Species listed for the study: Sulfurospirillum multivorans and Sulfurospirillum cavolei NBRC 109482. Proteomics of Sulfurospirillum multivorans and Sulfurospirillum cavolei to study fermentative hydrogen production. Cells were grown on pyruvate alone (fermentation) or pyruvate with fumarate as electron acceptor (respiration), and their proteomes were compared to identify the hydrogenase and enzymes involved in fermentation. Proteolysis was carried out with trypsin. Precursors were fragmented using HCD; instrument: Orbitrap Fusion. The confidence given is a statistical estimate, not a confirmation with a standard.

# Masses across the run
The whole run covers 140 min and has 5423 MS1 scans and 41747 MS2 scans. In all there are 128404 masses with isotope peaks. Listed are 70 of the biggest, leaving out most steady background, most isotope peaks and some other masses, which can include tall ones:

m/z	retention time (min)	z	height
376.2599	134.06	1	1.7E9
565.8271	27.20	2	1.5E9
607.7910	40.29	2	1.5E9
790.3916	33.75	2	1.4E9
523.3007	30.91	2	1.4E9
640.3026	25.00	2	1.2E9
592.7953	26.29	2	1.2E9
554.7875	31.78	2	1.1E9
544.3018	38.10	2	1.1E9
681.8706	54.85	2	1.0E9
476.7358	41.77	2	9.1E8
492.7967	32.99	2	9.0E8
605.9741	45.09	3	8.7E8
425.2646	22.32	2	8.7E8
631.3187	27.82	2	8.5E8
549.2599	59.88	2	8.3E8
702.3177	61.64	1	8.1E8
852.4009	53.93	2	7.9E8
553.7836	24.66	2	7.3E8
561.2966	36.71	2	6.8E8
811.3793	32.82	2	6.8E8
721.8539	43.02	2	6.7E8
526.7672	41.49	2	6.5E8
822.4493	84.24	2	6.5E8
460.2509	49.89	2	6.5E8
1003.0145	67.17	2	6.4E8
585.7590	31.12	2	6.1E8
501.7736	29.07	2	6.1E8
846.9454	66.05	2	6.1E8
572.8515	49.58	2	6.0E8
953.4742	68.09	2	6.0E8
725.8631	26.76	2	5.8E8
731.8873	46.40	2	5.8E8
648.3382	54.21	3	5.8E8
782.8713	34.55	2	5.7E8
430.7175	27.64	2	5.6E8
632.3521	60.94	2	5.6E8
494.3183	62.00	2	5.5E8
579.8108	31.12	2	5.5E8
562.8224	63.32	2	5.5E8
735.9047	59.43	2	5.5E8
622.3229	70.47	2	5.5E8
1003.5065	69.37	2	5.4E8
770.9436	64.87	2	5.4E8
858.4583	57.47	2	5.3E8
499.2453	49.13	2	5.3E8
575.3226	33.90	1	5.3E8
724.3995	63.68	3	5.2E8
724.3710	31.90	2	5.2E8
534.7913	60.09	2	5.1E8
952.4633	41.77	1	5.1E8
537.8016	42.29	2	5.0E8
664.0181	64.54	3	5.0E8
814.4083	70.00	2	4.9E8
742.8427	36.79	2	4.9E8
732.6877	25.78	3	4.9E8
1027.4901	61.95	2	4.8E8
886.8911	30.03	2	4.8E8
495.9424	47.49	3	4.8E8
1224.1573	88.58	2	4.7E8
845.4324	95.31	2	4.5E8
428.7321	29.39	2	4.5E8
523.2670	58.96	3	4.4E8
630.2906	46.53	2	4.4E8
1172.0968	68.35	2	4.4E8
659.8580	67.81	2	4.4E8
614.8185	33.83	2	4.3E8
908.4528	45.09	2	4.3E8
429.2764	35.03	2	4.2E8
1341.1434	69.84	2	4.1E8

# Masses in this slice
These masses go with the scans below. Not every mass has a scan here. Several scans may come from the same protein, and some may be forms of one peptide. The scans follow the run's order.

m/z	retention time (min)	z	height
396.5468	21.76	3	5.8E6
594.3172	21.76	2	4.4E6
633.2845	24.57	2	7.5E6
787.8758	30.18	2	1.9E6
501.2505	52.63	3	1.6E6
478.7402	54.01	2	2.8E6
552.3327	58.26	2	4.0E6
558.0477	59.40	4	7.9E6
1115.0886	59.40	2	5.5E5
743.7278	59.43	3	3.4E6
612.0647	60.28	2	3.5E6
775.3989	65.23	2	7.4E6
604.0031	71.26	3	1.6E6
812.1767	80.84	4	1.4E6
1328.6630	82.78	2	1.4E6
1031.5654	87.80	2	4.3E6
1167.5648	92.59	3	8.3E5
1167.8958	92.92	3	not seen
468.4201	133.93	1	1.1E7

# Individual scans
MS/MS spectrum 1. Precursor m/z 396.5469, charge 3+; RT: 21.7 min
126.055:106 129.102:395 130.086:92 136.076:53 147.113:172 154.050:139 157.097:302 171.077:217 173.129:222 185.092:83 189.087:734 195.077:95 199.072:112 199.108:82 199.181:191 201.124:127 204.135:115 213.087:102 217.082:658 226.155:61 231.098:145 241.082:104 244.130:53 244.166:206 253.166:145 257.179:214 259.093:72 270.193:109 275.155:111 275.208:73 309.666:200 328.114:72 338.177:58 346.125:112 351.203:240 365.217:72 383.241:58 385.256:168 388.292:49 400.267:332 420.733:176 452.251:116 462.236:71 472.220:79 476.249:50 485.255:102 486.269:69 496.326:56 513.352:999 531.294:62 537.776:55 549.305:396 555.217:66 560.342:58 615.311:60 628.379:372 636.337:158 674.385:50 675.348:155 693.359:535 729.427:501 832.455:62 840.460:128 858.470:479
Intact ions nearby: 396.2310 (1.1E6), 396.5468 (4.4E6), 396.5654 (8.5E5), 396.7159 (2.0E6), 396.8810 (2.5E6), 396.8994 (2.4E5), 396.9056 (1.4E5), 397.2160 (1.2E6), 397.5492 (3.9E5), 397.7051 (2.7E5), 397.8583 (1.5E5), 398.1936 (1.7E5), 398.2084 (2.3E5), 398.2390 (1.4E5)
Explained peaks:
* 147.113 = y1 +K
* 244.166 = y2 +P
* 400.267 = y3 +R
* 513.352 = y4 +I
* 257.179 = y4 2+
* 628.379 = y5 +D
* 729.427 = y6 +T
* 365.217 = y6 2+
* 858.470 = y7 +E
* 537.776 = y9 2+ +SE
* 201.124 = b2 +LS
* 129.102 = y1-H2O
* 130.086 = y1-NH3
* 226.155 = y2-H2O
* 383.241 = y3-NH3
* 496.326 = y4-NH3
* 840.460 = y7-H2O
* 420.733 = y7-H2O 2+
* 485.255 = y8-H2O 2+
* 173.129 = a2
* 328.114 = int SEE-H2O
* 346.125 = int SEE
* 486.269 = int TDIR
Peptide call: LSEETDIRPK
Est. probability: 99%
Protein: Glucose-1-phosphate cytidylyltransferase (rfbF, A0AA86ANP1)

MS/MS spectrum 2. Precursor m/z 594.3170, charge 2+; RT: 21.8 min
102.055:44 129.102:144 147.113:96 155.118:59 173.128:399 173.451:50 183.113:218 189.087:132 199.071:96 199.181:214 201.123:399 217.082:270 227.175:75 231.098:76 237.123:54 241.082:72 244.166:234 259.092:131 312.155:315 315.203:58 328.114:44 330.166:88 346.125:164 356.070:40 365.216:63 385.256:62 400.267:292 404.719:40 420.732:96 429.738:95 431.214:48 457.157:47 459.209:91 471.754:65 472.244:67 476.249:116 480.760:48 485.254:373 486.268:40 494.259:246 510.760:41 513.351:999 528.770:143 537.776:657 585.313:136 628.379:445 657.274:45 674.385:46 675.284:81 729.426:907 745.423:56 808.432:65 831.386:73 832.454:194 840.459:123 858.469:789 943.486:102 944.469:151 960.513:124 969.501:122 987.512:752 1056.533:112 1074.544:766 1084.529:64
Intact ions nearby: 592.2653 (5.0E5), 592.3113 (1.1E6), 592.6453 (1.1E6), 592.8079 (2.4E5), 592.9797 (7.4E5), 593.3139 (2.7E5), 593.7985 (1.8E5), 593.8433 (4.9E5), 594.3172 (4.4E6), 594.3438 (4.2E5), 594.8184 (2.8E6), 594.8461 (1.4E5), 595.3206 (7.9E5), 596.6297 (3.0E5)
Same neutral mass as scan 1, at another charge and at about the same time. Shared peaks include scan 1's y2, y3, y4, y5, y6, y6 2+, y7 and y9 2+.
Explained peaks:
* 147.113 = y1 +K
* 244.166 = y2 +P
* 400.267 = y3 +R
* 513.351 = y4 +I
* 628.379 = y5 +D
* 729.426 = y6 +T
* 365.216 = y6 2+
* 858.469 = y7 +E
* 429.738 = y7 2+
* 987.512 = y8 +E
* 494.259 = y8 2+
* 1074.544 = y9 +S
* 537.776 = y9 2+
* 201.123 = b2 +LS
* 330.166 = b3 +E
* 459.209 = b4 +E
* 675.284 = b6 +TD
* 944.469 = b8 +IR
* 129.102 = y1-H2O
* 840.459 = y7-H2O
* 420.732 = y7-H2O 2+
* 969.501 = y8-H2O
* 485.254 = y8-H2O 2+
* 1056.533 = y9-H2O
* 528.770 = y9-H2O 2+
* 183.113 = b2-H2O
* 312.155 = b3-H2O
* 657.274 = b6-H2O
* 173.128 = a2
* 431.214 = a4
* 585.313 = precursor-H2O 2+
* 189.087 = int SE-CO
* 199.071 = int SE-H2O
* 217.082 = int SE
* 231.098 = int ET
* 241.082 = int EE-H2O
* 259.092 = int EE
* 328.114 = int SEE-H2O
* 346.125 = int SEE
* 486.268 = int TDIR
* 102.055 = imm. E
Peptide call: LSEETDIRPK
Est. probability: 99%
Protein: Glucose-1-phosphate cytidylyltransferase (rfbF, A0AA86ANP1)

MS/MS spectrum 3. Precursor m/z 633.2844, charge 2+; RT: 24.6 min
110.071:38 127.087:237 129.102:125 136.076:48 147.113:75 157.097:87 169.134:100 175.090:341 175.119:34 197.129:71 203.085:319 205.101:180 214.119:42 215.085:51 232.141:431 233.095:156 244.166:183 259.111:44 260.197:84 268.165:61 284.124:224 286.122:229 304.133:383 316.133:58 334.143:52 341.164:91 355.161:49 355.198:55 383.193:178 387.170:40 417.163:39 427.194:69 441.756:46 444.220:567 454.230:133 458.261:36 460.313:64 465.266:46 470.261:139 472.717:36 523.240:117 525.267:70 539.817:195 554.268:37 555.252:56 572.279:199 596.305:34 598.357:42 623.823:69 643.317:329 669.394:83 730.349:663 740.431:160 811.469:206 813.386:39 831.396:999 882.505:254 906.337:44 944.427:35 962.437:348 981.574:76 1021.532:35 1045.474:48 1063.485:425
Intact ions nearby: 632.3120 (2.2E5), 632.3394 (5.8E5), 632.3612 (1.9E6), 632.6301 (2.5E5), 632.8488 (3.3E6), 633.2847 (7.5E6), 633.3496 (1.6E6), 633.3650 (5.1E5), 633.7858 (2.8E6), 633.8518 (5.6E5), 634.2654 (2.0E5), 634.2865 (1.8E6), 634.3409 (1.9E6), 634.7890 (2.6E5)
Explained peaks:
* 175.119 = y1 +R
* 232.141 = y2 +G
* 444.220 = y4 +PD
* 572.279 = y5 +Q
* 643.317 = y6 +A
* 730.349 = y7 +S
* 831.396 = y8 +T
* 962.437 = y9 +M
* 1063.485 = y10 +T
* 203.085 = b2 +AM
* 304.133 = b3 +T
* 427.194 = y4-NH3
* 554.268 = y5-H2O
* 555.252 = y5-NH3
* 813.386 = y8-H2O
* 944.427 = y9-H2O
* 472.717 = y9-H2O 2+
* 1045.474 = y10-H2O
* 523.240 = y10-H2O 2+
* 286.122 = b3-H2O
* 417.163 = b4-H2O
* 175.090 = a2
* 205.101 = int MT-CO
* 215.085 = int MT-H2O
* 233.095 = int MT
* 316.133 = int TMT-H2O
* 334.143 = int TMT
Peptide call: AMTMTSAQPDGR
Est. probability: 99%
Protein: Glucose-1-phosphate cytidylyltransferase (rfbF, A0AA86ANP1)

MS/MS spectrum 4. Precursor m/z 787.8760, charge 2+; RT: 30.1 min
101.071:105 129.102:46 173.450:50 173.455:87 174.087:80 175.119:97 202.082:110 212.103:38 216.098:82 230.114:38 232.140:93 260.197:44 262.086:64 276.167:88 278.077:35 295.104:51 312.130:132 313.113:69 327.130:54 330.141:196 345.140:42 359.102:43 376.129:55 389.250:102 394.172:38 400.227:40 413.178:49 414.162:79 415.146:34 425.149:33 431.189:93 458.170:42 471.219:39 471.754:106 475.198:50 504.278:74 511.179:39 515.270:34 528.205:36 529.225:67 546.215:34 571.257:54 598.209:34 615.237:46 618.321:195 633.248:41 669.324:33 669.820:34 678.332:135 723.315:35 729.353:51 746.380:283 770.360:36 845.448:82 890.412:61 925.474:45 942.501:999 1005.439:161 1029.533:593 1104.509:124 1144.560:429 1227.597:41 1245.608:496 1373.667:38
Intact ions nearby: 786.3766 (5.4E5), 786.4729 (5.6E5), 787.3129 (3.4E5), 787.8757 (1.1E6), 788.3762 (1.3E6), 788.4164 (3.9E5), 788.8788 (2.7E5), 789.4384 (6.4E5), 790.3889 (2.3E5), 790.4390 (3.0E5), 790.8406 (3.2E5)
Explained peaks:
* 175.119 = y1 +R
* 276.167 = y2 +T
* 389.250 = y3 +L
* 504.278 = y4 +D
* 618.321 = y5 +N
* 746.380 = y6 +Q
* 845.448 = y7 +V
* 942.501 = y8 +P
* 471.754 = y8 2+
* 1029.533 = y9 +S
* 515.270 = y9 2+
* 1144.560 = y10 +D
* 1245.608 = y11 +T
* 1373.667 = y12 +Q
* 202.082 = b2 +NS
* 330.141 = b3 +Q
* 431.189 = b4 +T
* 546.215 = b5 +D
* 633.248 = b6 +S
* 729.353 = y6-NH3
* 925.474 = y8-NH3
* 1227.597 = y11-H2O
* 678.332 = y12-H2O 2+
* 312.130 = b3-H2O
* 313.113 = b3-NH3
* 413.178 = b4-H2O
* 414.162 = b4-NH3
* 528.205 = b5-H2O
* 615.237 = b6-H2O
* 174.087 = a2
* 212.103 = int QT-H2O
* 216.098 = int SQ
* 230.114 = int QT
* 327.130 = int QTD-H2O
* 345.140 = int QTD
* 471.219 = int QNDL
* 101.071 = imm. Q
Peptide call: NSQTDSPVQNDLTR
Est. probability: 99%
Protein: Uncharacterized protein (SMUL_1737, A0AA86ANH8)

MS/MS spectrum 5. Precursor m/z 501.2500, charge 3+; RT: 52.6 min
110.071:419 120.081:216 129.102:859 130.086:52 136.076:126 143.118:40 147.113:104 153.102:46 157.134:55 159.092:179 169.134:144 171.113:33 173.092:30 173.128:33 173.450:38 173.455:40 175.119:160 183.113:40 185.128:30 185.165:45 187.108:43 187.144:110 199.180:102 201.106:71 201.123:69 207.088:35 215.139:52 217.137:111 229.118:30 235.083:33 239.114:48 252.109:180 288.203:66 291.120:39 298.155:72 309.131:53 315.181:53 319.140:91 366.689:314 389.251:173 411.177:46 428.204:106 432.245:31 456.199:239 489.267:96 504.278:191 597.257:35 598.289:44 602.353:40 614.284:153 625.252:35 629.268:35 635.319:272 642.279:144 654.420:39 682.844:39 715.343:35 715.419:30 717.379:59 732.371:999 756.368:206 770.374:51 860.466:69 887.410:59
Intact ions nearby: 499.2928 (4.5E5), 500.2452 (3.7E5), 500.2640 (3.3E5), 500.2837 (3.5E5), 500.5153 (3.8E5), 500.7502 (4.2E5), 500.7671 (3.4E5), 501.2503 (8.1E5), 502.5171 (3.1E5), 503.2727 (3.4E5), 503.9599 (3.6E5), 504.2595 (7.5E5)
Explained peaks:
* 175.119 = y1 +R
* 288.203 = y2 +L
* 389.251 = y3 +T
* 504.278 = y4 +D
* 635.319 = y5 +M
* 732.371 = y6 +P
* 366.689 = y6 2+
* 860.466 = y7 +K
* 682.844 = y11 2+
* 252.109 = b2 +HN
* 309.131 = b3 +G
* 456.199 = b4 +F
* 642.279 = b5 +W
* 770.374 = b6 +K
* 715.343 = y6-NH3
* 235.083 = b2-NH3
* 291.120 = b3-H2O
* 625.252 = b5-NH3
* 428.204 = a4
* 614.284 = a5
* 187.144 = int TL-CO
* 215.139 = int TL
* 315.181 = int WK
* 319.140 = int NGF
* 110.071 = imm. H
* 120.081 = imm. F
* 159.092 = imm. W
Peptide call: HNGFWKPMDTLR
Est. probability: 99%
Protein: Glucose-1-phosphate cytidylyltransferase (rfbF, A0AA86ANP1)
Likely co-fragmented peptide: LLKDALMDLGPTSK (3+), giving y1 147.113, y4 432.245, y5 489.267, y6 602.353, b6 654.420, y7 717.379

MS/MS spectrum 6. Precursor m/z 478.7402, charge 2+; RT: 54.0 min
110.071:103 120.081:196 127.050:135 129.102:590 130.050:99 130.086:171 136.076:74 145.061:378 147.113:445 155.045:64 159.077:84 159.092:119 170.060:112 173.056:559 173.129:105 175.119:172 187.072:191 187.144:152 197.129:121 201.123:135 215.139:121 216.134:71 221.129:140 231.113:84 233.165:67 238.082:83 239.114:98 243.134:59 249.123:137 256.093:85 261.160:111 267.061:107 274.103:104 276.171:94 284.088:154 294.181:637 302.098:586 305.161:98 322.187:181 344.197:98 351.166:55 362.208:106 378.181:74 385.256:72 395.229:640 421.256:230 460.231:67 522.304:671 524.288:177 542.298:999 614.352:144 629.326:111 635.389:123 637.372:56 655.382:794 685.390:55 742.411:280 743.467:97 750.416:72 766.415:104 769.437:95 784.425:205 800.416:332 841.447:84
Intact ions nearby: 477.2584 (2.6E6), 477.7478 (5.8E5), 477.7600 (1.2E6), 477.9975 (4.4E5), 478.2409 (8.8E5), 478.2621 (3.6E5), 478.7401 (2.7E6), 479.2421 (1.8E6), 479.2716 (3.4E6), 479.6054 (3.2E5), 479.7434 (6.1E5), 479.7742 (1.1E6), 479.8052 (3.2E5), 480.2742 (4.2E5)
Explained peaks:
* 147.113 = y1 +K
* 294.181 = y2 +F
* 395.229 = y3 +T
* 542.298 = y4 +F
* 655.382 = y5 +I
* 784.425 = y6 +E
* 841.447 = y7 +G
* 173.056 = b2 +DG
* 302.098 = b3 +E
* 129.102 = y1-H2O
* 130.086 = y1-NH3
* 276.171 = y2-H2O
* 524.288 = y4-H2O
* 637.372 = y5-H2O
* 766.415 = y6-H2O
* 155.045 = b2-H2O
* 284.088 = b3-H2O
* 145.061 = a2
* 274.103 = a3
* 159.077 = int GE-CO
* 187.072 = int GE
* 215.139 = int EI-CO
* 221.129 = int FT-CO
* 231.113 = int FT-H2O
* 233.165 = int IF-CO
* 243.134 = int EI
* 249.123 = int FT
* 261.160 = int IF
* 344.197 = int IFT-H2O
* 362.208 = int IFT
* 120.081 = imm. F
Peptide call: DGEIFTFK
Est. probability: 99%
Protein: Glucose-1-phosphate cytidylyltransferase (rfbF, A0AA86ANP1)
Likely co-fragmented peptide: KIGSLDADITVFR (3+), giving y1 175.119, y2 322.187, y3 421.256, y4 522.304, b6 614.352, y5 635.389, b7 685.390, y6 750.416, b8 800.416

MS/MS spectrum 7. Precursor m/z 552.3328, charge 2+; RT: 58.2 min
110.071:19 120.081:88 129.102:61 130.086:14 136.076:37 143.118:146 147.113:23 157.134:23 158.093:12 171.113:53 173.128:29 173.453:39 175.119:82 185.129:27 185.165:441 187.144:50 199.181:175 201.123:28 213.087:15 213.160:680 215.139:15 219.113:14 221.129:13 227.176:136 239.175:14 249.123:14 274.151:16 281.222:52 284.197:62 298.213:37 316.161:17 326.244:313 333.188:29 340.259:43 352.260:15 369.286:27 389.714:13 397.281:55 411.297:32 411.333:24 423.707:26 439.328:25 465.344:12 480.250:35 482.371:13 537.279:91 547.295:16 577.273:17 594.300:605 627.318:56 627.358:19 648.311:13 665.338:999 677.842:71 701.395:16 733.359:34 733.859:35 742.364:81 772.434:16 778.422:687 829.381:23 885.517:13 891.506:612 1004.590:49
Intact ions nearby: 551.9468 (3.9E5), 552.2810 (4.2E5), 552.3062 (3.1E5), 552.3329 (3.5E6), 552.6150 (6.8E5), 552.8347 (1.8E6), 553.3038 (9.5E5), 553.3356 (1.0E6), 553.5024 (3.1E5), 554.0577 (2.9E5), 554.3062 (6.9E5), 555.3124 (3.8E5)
Explained peaks:
* 175.119 = y1 +R
* 333.188 = y3 +GT
* 537.279 = y5 +GF
* 594.300 = y6 +G
* 665.338 = y7 +A
* 778.422 = y8 +L
* 389.714 = y8 2+
* 891.506 = y9 +L
* 1004.590 = y10 +L
* 213.160 = b2 +VL
* 326.244 = b3 +L
* 439.328 = b4 +L
* 158.093 = y1-NH3
* 316.161 = y3-NH3
* 577.273 = y6-NH3
* 648.311 = y7-NH3
* 185.165 = a2
* 411.333 = a4
* 157.134 = int LA-CO
* 185.129 = int LA
* 199.181 = int LL-CO
* 227.176 = int LL
* 298.213 = int LLA
* 340.259 = int LLL
* 411.297 = int LLLA
* 120.081 = imm. F
Peptide call: VLLLAGGFGTR
Est. probability: 99%
Protein: Glucose-1-phosphate cytidylyltransferase (rfbF, A0AA86ANP1)

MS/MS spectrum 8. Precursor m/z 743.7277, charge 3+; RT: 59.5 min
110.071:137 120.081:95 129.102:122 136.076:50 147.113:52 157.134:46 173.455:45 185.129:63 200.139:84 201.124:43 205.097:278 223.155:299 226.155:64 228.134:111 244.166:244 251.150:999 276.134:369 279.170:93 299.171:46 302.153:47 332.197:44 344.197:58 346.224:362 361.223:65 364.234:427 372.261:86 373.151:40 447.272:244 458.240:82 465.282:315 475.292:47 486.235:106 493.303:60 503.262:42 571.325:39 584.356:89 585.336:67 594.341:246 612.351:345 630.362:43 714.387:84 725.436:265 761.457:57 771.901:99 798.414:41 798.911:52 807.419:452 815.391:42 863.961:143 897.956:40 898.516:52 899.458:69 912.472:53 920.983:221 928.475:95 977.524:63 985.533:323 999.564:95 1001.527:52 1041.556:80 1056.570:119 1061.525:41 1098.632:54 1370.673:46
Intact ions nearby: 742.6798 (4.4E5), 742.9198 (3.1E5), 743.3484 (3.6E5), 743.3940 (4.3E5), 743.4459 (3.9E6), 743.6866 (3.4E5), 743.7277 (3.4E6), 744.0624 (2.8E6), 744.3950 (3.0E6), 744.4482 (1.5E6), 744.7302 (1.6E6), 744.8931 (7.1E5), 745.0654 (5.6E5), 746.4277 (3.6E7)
Explained peaks:
* 147.113 = y1 +K
* 244.166 = y2 +P
* 372.261 = y3 +K
* 761.457 = y6 +FLE
* 898.516 = y7 +H
* 999.564 = y8 +T
* 1098.632 = y9 +V
* 714.387 = y12 2+ +NSQ
* 771.901 = y13 2+ +D
* 807.419 = y14 2+ +A
* 863.961 = y15 2+ +I
* 920.983 = y16 2+ +N
* 977.524 = y17 2+ +L
* 1041.556 = y19 2+ +GA
* 205.097 = b2 +FG
* 276.134 = b3 +A
* 503.262 = b5 +LN
* 129.102 = y1-H2O
* 226.155 = y2-H2O
* 798.414 = y14-H2O 2+
* 798.911 = y14-NH3 2+
* 912.472 = y16-NH3 2+
* 486.235 = b5-NH3
* 157.134 = int AL-CO
* 185.129 = int AL
* 200.139 = int LN-CO
* 201.124 = int VT
* 228.134 = int LN
* 299.171 = int ALN
* 110.071 = imm. H
* 120.081 = imm. F
Peptide call: FGALNIADNSQVTHFLEKPK
Est. probability: 99%
Protein: Glucose-1-phosphate cytidylyltransferase (rfbF, A0AA86ANP1)

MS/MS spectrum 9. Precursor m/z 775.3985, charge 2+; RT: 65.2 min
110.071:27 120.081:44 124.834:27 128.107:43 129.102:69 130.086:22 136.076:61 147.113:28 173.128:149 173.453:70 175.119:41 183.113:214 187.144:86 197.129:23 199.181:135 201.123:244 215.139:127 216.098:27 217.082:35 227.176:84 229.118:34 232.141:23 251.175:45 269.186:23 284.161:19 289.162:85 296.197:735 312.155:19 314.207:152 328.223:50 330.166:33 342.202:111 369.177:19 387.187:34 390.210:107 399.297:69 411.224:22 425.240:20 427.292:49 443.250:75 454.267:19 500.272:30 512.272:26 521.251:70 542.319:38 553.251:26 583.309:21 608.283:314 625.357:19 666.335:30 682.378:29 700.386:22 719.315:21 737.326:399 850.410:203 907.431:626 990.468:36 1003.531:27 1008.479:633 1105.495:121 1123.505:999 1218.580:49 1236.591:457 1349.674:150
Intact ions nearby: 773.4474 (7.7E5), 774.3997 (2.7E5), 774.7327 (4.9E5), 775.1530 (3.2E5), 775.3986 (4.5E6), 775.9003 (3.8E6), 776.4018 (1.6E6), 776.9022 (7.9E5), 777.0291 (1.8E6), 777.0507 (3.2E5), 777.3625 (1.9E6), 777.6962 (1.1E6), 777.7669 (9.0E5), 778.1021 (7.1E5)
Explained peaks:
* 175.119 = y1 +R
* 232.141 = y2 +G
* 289.162 = y3 +G
* 390.210 = y4 +T
* 521.251 = y5 +M
* 608.283 = y6 +S
* 737.326 = y7 +E
* 850.410 = y8 +L
* 907.431 = y9 +G
* 1008.479 = y10 +T
* 1123.505 = y11 +D
* 1236.591 = y12 +L
* 1349.674 = y13 +L
* 201.123 = b2 +VT
* 314.207 = b3 +L
* 427.292 = b4 +L
* 542.319 = b5 +D
* 700.386 = b7 +TG
* 719.315 = y7-H2O
* 990.468 = y10-H2O
* 1105.495 = y11-H2O
* 553.251 = y11-H2O 2+
* 1218.580 = y12-H2O
* 666.335 = y13-H2O 2+
* 183.113 = b2-H2O
* 296.197 = b3-H2O
* 625.357 = b6-H2O
* 682.378 = b7-H2O
* 173.128 = a2
* 399.297 = a4
* 187.144 = int TL-CO
* 197.129 = int TL-H2O
* 199.181 = int LL-CO
* 215.139 = int TL
* 216.098 = int TGG
* 217.082 = int DT
* 227.176 = int LL
* 229.118 = int LD
* 312.155 = int LDT-H2O
* 328.223 = int TLL
* 330.166 = int LDT
* 342.202 = int LLD
* 387.187 = int LDTG
* 443.250 = int TLLD
Peptide call: VTLLDTGLESMTGGR
Est. probability: 99%
Protein: Glucose-1-phosphate cytidylyltransferase (rfbF, A0AA86ANP1)

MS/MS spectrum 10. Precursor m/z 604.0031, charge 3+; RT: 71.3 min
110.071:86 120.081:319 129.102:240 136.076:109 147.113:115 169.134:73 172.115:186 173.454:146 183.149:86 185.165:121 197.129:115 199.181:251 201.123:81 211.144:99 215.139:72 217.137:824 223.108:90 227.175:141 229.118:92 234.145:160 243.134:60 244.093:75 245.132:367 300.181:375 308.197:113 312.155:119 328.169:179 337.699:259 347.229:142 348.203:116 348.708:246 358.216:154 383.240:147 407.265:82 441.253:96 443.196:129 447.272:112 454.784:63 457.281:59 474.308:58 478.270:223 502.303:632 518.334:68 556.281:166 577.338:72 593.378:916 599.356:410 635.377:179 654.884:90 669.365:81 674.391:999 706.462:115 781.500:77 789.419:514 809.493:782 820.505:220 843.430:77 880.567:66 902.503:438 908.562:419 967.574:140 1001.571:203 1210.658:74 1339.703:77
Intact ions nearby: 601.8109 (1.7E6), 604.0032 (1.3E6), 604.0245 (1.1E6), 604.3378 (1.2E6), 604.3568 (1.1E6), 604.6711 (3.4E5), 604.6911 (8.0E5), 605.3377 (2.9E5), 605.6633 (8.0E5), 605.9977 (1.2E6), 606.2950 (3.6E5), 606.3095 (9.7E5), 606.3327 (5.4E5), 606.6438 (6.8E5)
Explained peaks:
* 147.113 = y1 +K
* 383.240 = y3 +HV
* 593.378 = y5 +PL
* 706.462 = y6 +I
* 820.505 = y7 +N
* 967.574 = y8 +F
* 1210.658 = y10 +NE
* 1339.703 = y11 +E
* 245.132 = b2 +ML
* 358.216 = b3 +L
* 843.430 = b7
* 129.102 = y1-H2O
* 217.137 = a2
* 348.203 = int PLH
* 447.272 = int PLHV
* 110.071 = imm. H
* 120.081 = imm. F
Peptide call: MLLIENEFNIPLHVK
Est. probability: 99%
Protein: Endoribonuclease YbeY (ybeY, A0AA86AKD6)
Likely co-fragmented peptide: KYPLPPLVIDPVMISK (3+), giving y2 234.145, y3 347.229, y4 478.270, b4 502.303, y5 577.338, b5 599.356, y6 674.391, y7 789.419, b7 809.493, y8 902.503, b8 908.562, y9 1001.571

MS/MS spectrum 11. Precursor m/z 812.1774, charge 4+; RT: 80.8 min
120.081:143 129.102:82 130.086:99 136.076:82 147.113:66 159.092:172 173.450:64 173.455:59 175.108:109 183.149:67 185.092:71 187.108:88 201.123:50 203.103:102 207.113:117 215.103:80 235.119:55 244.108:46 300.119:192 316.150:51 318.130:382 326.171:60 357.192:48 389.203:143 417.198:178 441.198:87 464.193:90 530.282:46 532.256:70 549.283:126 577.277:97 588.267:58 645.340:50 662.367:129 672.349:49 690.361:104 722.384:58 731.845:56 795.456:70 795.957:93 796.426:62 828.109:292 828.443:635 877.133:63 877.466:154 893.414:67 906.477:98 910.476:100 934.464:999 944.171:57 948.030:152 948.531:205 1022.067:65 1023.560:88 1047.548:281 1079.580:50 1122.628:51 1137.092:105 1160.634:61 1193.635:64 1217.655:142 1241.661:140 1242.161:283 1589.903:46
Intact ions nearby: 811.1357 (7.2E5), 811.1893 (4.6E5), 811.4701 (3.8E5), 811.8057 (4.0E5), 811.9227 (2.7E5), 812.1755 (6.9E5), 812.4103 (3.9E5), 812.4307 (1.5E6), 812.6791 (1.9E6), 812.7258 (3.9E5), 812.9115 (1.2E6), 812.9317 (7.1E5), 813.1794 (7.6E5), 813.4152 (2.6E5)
Explained peaks:
* 147.113 = y1 +K
* 796.426 = y7
* 910.476 = y8 +N
* 1023.560 = y9 +I
* 1122.628 = y10 +V
* 1589.903 = y15
* 795.456 = y15 2+
* 948.030 = y18 2+ +PHA
* 1241.661 = y23 2+
* 828.109 = y23 3+
* 877.133 = y24 3+ +F
* 203.103 = b2 +TT
* 318.130 = b3 +D
* 417.198 = b4 +V
* 530.282 = b5 +L
* 129.102 = y1-H2O
* 130.086 = y1-NH3
* 185.092 = b2-H2O
* 300.119 = b3-H2O
* 175.108 = a2
* 389.203 = a4
* 316.150 = int TDV
* 326.171 = int PID
* 441.198 = int PIDD
* 588.267 = int PIDDF
* 120.081 = imm. F
* 795.957 = y15 2+ isotope
* 828.443 = y23 3+ isotope
* 877.466 = y24 3+ isotope
* 948.531 = y18 2+ isotope
* 1242.161 = y23 2+ isotope
Peptide call: TTDVLSFPIDDFPHAPLGSIVINHELAAQK
Est. probability: 90%
Protein: Endoribonuclease YbeY (ybeY, A0AA86AKD6)

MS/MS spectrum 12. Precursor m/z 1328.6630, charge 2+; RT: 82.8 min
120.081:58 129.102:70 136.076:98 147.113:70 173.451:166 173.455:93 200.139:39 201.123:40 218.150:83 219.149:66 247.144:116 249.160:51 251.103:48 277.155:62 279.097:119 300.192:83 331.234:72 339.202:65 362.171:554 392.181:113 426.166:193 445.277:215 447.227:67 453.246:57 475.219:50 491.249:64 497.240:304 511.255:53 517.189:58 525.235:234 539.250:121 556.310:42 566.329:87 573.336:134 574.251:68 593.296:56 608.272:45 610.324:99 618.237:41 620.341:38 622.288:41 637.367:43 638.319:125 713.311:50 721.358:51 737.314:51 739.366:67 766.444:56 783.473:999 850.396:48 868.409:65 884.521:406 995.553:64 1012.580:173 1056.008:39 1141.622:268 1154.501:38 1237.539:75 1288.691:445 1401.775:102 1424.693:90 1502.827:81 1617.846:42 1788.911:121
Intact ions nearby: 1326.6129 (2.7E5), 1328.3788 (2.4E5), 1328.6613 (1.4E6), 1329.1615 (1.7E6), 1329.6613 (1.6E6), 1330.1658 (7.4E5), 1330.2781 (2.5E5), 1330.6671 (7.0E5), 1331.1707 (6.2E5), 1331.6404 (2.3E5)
Explained peaks:
* 147.113 = y1 +K
* 218.150 = y2 +A
* 331.234 = y3 +L
* 445.277 = y4 +N
* 573.336 = y5 +Q
* 783.473 = y7 +PL
* 884.521 = y8 +T
* 1012.580 = y9 +Q
* 1141.622 = y10 +E
* 1288.691 = y11 +F
* 1401.775 = y12 +I
* 1502.827 = y13 +T
* 1617.846 = y14 +D
* 1788.911 = y16 +GN
* 247.144 = b2 +VF
* 362.171 = b3 +D
* 525.235 = b4 +Y
* 638.319 = b5 +I
* 739.366 = b6 +T
* 868.409 = b7 +E
* 1154.501 = b10 +GND
* 129.102 = y1-H2O
* 200.139 = y2-H2O
* 201.123 = y2-NH3
* 556.310 = y5-NH3
* 766.444 = y7-NH3
* 995.553 = y9-NH3
* 721.358 = b6-H2O
* 850.396 = b7-H2O
* 1237.539 = b11-H2O
* 219.149 = a2
* 497.240 = a4
* 610.324 = a5
* 249.160 = int YI-CO
* 251.103 = int DY-CO
* 277.155 = int YI
* 279.097 = int DY
* 339.202 = int PLQ
* 392.181 = int DYI
* 426.166 = int FDY
* 453.246 = int PLQN
* 491.249 = int TIFE
* 539.250 = int FDYI
* 566.329 = int PLQNL
* 637.367 = int PLQNLA
* 120.081 = imm. F
* 136.076 = imm. Y
Peptide call: VFDYITEGNDTIFEQTPLQNLAK
Est. probability: 99%
Protein: Glucose-1-phosphate cytidylyltransferase (rfbF, A0AA86ANP1)

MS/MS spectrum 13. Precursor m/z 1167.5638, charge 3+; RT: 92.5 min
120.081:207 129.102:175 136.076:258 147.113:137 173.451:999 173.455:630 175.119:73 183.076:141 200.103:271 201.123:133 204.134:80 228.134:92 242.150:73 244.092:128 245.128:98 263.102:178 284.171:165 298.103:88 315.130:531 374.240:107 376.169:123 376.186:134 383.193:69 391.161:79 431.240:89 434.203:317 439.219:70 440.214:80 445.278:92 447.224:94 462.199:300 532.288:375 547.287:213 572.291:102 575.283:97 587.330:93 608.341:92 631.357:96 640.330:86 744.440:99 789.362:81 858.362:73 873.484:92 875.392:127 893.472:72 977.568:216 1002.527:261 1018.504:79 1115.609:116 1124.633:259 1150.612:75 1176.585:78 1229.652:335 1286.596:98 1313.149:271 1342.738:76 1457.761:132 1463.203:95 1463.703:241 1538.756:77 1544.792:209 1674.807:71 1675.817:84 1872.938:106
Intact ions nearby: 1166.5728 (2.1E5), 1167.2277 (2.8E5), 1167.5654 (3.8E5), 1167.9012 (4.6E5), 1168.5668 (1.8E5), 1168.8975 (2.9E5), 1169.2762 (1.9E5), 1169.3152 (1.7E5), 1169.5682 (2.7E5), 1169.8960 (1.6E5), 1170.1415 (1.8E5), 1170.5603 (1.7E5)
Explained peaks:
* 147.113 = y1 +K
* 284.171 = y2 +H
* 431.240 = y3 +F
* 532.288 = y4 +T
* 631.357 = y5 +V
* 744.440 = y6 +L
* 873.484 = y7 +E
* 1002.527 = y8 +E
* 1115.609 = y9 +I
* 1229.652 = y10 +N
* 1342.738 = y11 +I
* 1457.761 = y12 +D
* 1544.792 = y13 +S
* 1872.938 = y17
* 1018.504 = y18 2+ +Y
* 1313.149 = y23 2+
* 1463.203 = y26 2+ +GNE
* 200.103 = b2 +AQ
* 315.130 = b3 +D
* 462.199 = b4 +F
* 575.283 = b5 +I
* 875.392 = b8 +GNE
* 129.102 = y1-H2O
* 183.076 = b2-NH3
* 298.103 = b3-NH3
* 858.362 = b8-NH3
* 434.203 = a4
* 547.287 = a5
* 201.123 = int VT
* 228.134 = int IN
* 244.092 = int QD
* 245.128 = int PF
* 263.102 = int DF
* 376.169 = int PFM
* 376.186 = int DFI
* 391.161 = int QDF
* 120.081 = imm. F
* 136.076 = imm. Y
* 1463.703 = y26 2+ isotope
Peptide call: AQDFIGNEPFMLTYGDGVSDINIEELVTFHK with an M+1 precursor
Est. probability: 99%
Protein: Glucose-1-phosphate cytidylyltransferase (rfbF, A0AA86ANP1)

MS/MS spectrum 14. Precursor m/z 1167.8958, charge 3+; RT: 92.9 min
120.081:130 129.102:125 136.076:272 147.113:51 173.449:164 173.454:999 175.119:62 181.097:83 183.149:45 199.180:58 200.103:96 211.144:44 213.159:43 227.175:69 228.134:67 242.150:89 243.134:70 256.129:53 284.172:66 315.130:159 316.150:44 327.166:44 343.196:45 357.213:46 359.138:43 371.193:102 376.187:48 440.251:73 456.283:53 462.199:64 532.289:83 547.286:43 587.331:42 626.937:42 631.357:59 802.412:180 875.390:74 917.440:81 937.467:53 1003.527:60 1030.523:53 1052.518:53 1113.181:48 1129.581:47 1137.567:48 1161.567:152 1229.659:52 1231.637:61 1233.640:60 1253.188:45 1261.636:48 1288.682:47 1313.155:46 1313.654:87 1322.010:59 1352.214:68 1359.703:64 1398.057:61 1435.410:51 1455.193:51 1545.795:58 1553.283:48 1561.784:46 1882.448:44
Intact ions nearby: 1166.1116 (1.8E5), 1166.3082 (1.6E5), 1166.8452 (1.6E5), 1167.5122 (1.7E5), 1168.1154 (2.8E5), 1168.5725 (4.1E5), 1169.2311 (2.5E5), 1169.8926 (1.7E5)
Explained peaks:
* 147.113 = y1 +K
* 284.172 = y2 +H
* 532.289 = y4 +TF
* 631.357 = y5 +V
* 1229.659 = y10
* 1313.155 = y23 2+
* 200.103 = b2 +AQ
* 315.130 = b3 +D
* 462.199 = b4 +F
* 875.390 = b8
* 129.102 = y1-H2O
* 316.150 = int SDI
* 376.187 = int DFI
* 120.081 = imm. F
* 136.076 = imm. Y
* 1313.654 = y23 2+ isotope
Peptide call: AQDFIGNEPFMLTYGDGVSDINIEELVTFHK with an M+2 precursor
Est. probability: 50%
Close rivals: AQDFIGNEPFMLTYGDGVSDIN(+0.98)IEELVTFHK with an M+1 precursor, 35%
Deamidation and a 13C precursor both add about 1 Da.
Protein: Glucose-1-phosphate cytidylyltransferase (rfbF, A0AA86ANP1)

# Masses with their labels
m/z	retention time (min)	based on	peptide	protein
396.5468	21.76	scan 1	LSEETDIRPK	rfbF
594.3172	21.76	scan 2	LSEETDIRPK	rfbF
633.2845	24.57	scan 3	AMTMTSAQPDGR	rfbF
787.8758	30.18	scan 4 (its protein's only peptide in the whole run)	NSQTDSPVQNDLTR	Uncharacterized protein (A0AA86ANH8) (rests on one peptide)
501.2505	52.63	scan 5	HNGFWKPMDTLR	rfbF
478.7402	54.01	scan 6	DGEIFTFK	rfbF
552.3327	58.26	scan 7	VLLLAGGFGTR	rfbF
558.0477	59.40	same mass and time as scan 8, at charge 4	FGALNIADNSQVTHFLEKPK	rfbF
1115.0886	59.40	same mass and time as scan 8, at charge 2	FGALNIADNSQVTHFLEKPK	rfbF
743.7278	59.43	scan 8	FGALNIADNSQVTHFLEKPK	rfbF
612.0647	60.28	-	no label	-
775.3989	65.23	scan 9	VTLLDTGLESMTGGR	rfbF
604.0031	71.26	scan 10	MLLIENEFNIPLHVK	ybeY
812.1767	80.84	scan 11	TTDVLSFPIDDFPHAPLGSIVINHELAAQK	ybeY
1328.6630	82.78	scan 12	VFDYITEGNDTIFEQTPLQNLAK	rfbF
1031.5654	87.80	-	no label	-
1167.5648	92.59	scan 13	AQDFIGNEPFMLTYGDGVSDINIEELVTFHK with an M+1 precursor	rfbF
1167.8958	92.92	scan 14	AQDFIGNEPFMLTYGDGVSDINIEELVTFHK with an M+2 precursor (uncertain)	rfbF
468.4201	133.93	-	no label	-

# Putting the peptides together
- Scans 1, 2, 3, 5, 6, 7, 8, 9, 12, 13 and 14: 9 peptides of Glucose-1-phosphate cytidylyltransferase (rfbF, A0AA86ANP1). These scans cover residues 3-23, 95-109, 113-143, 148-179 and 196-238 of its 257 residues.
- Scans 10 and 11: 2 peptides of Endoribonuclease YbeY (ybeY, A0AA86AKD6). These scans cover residues 1-15 and 52-81 of its 139 residues.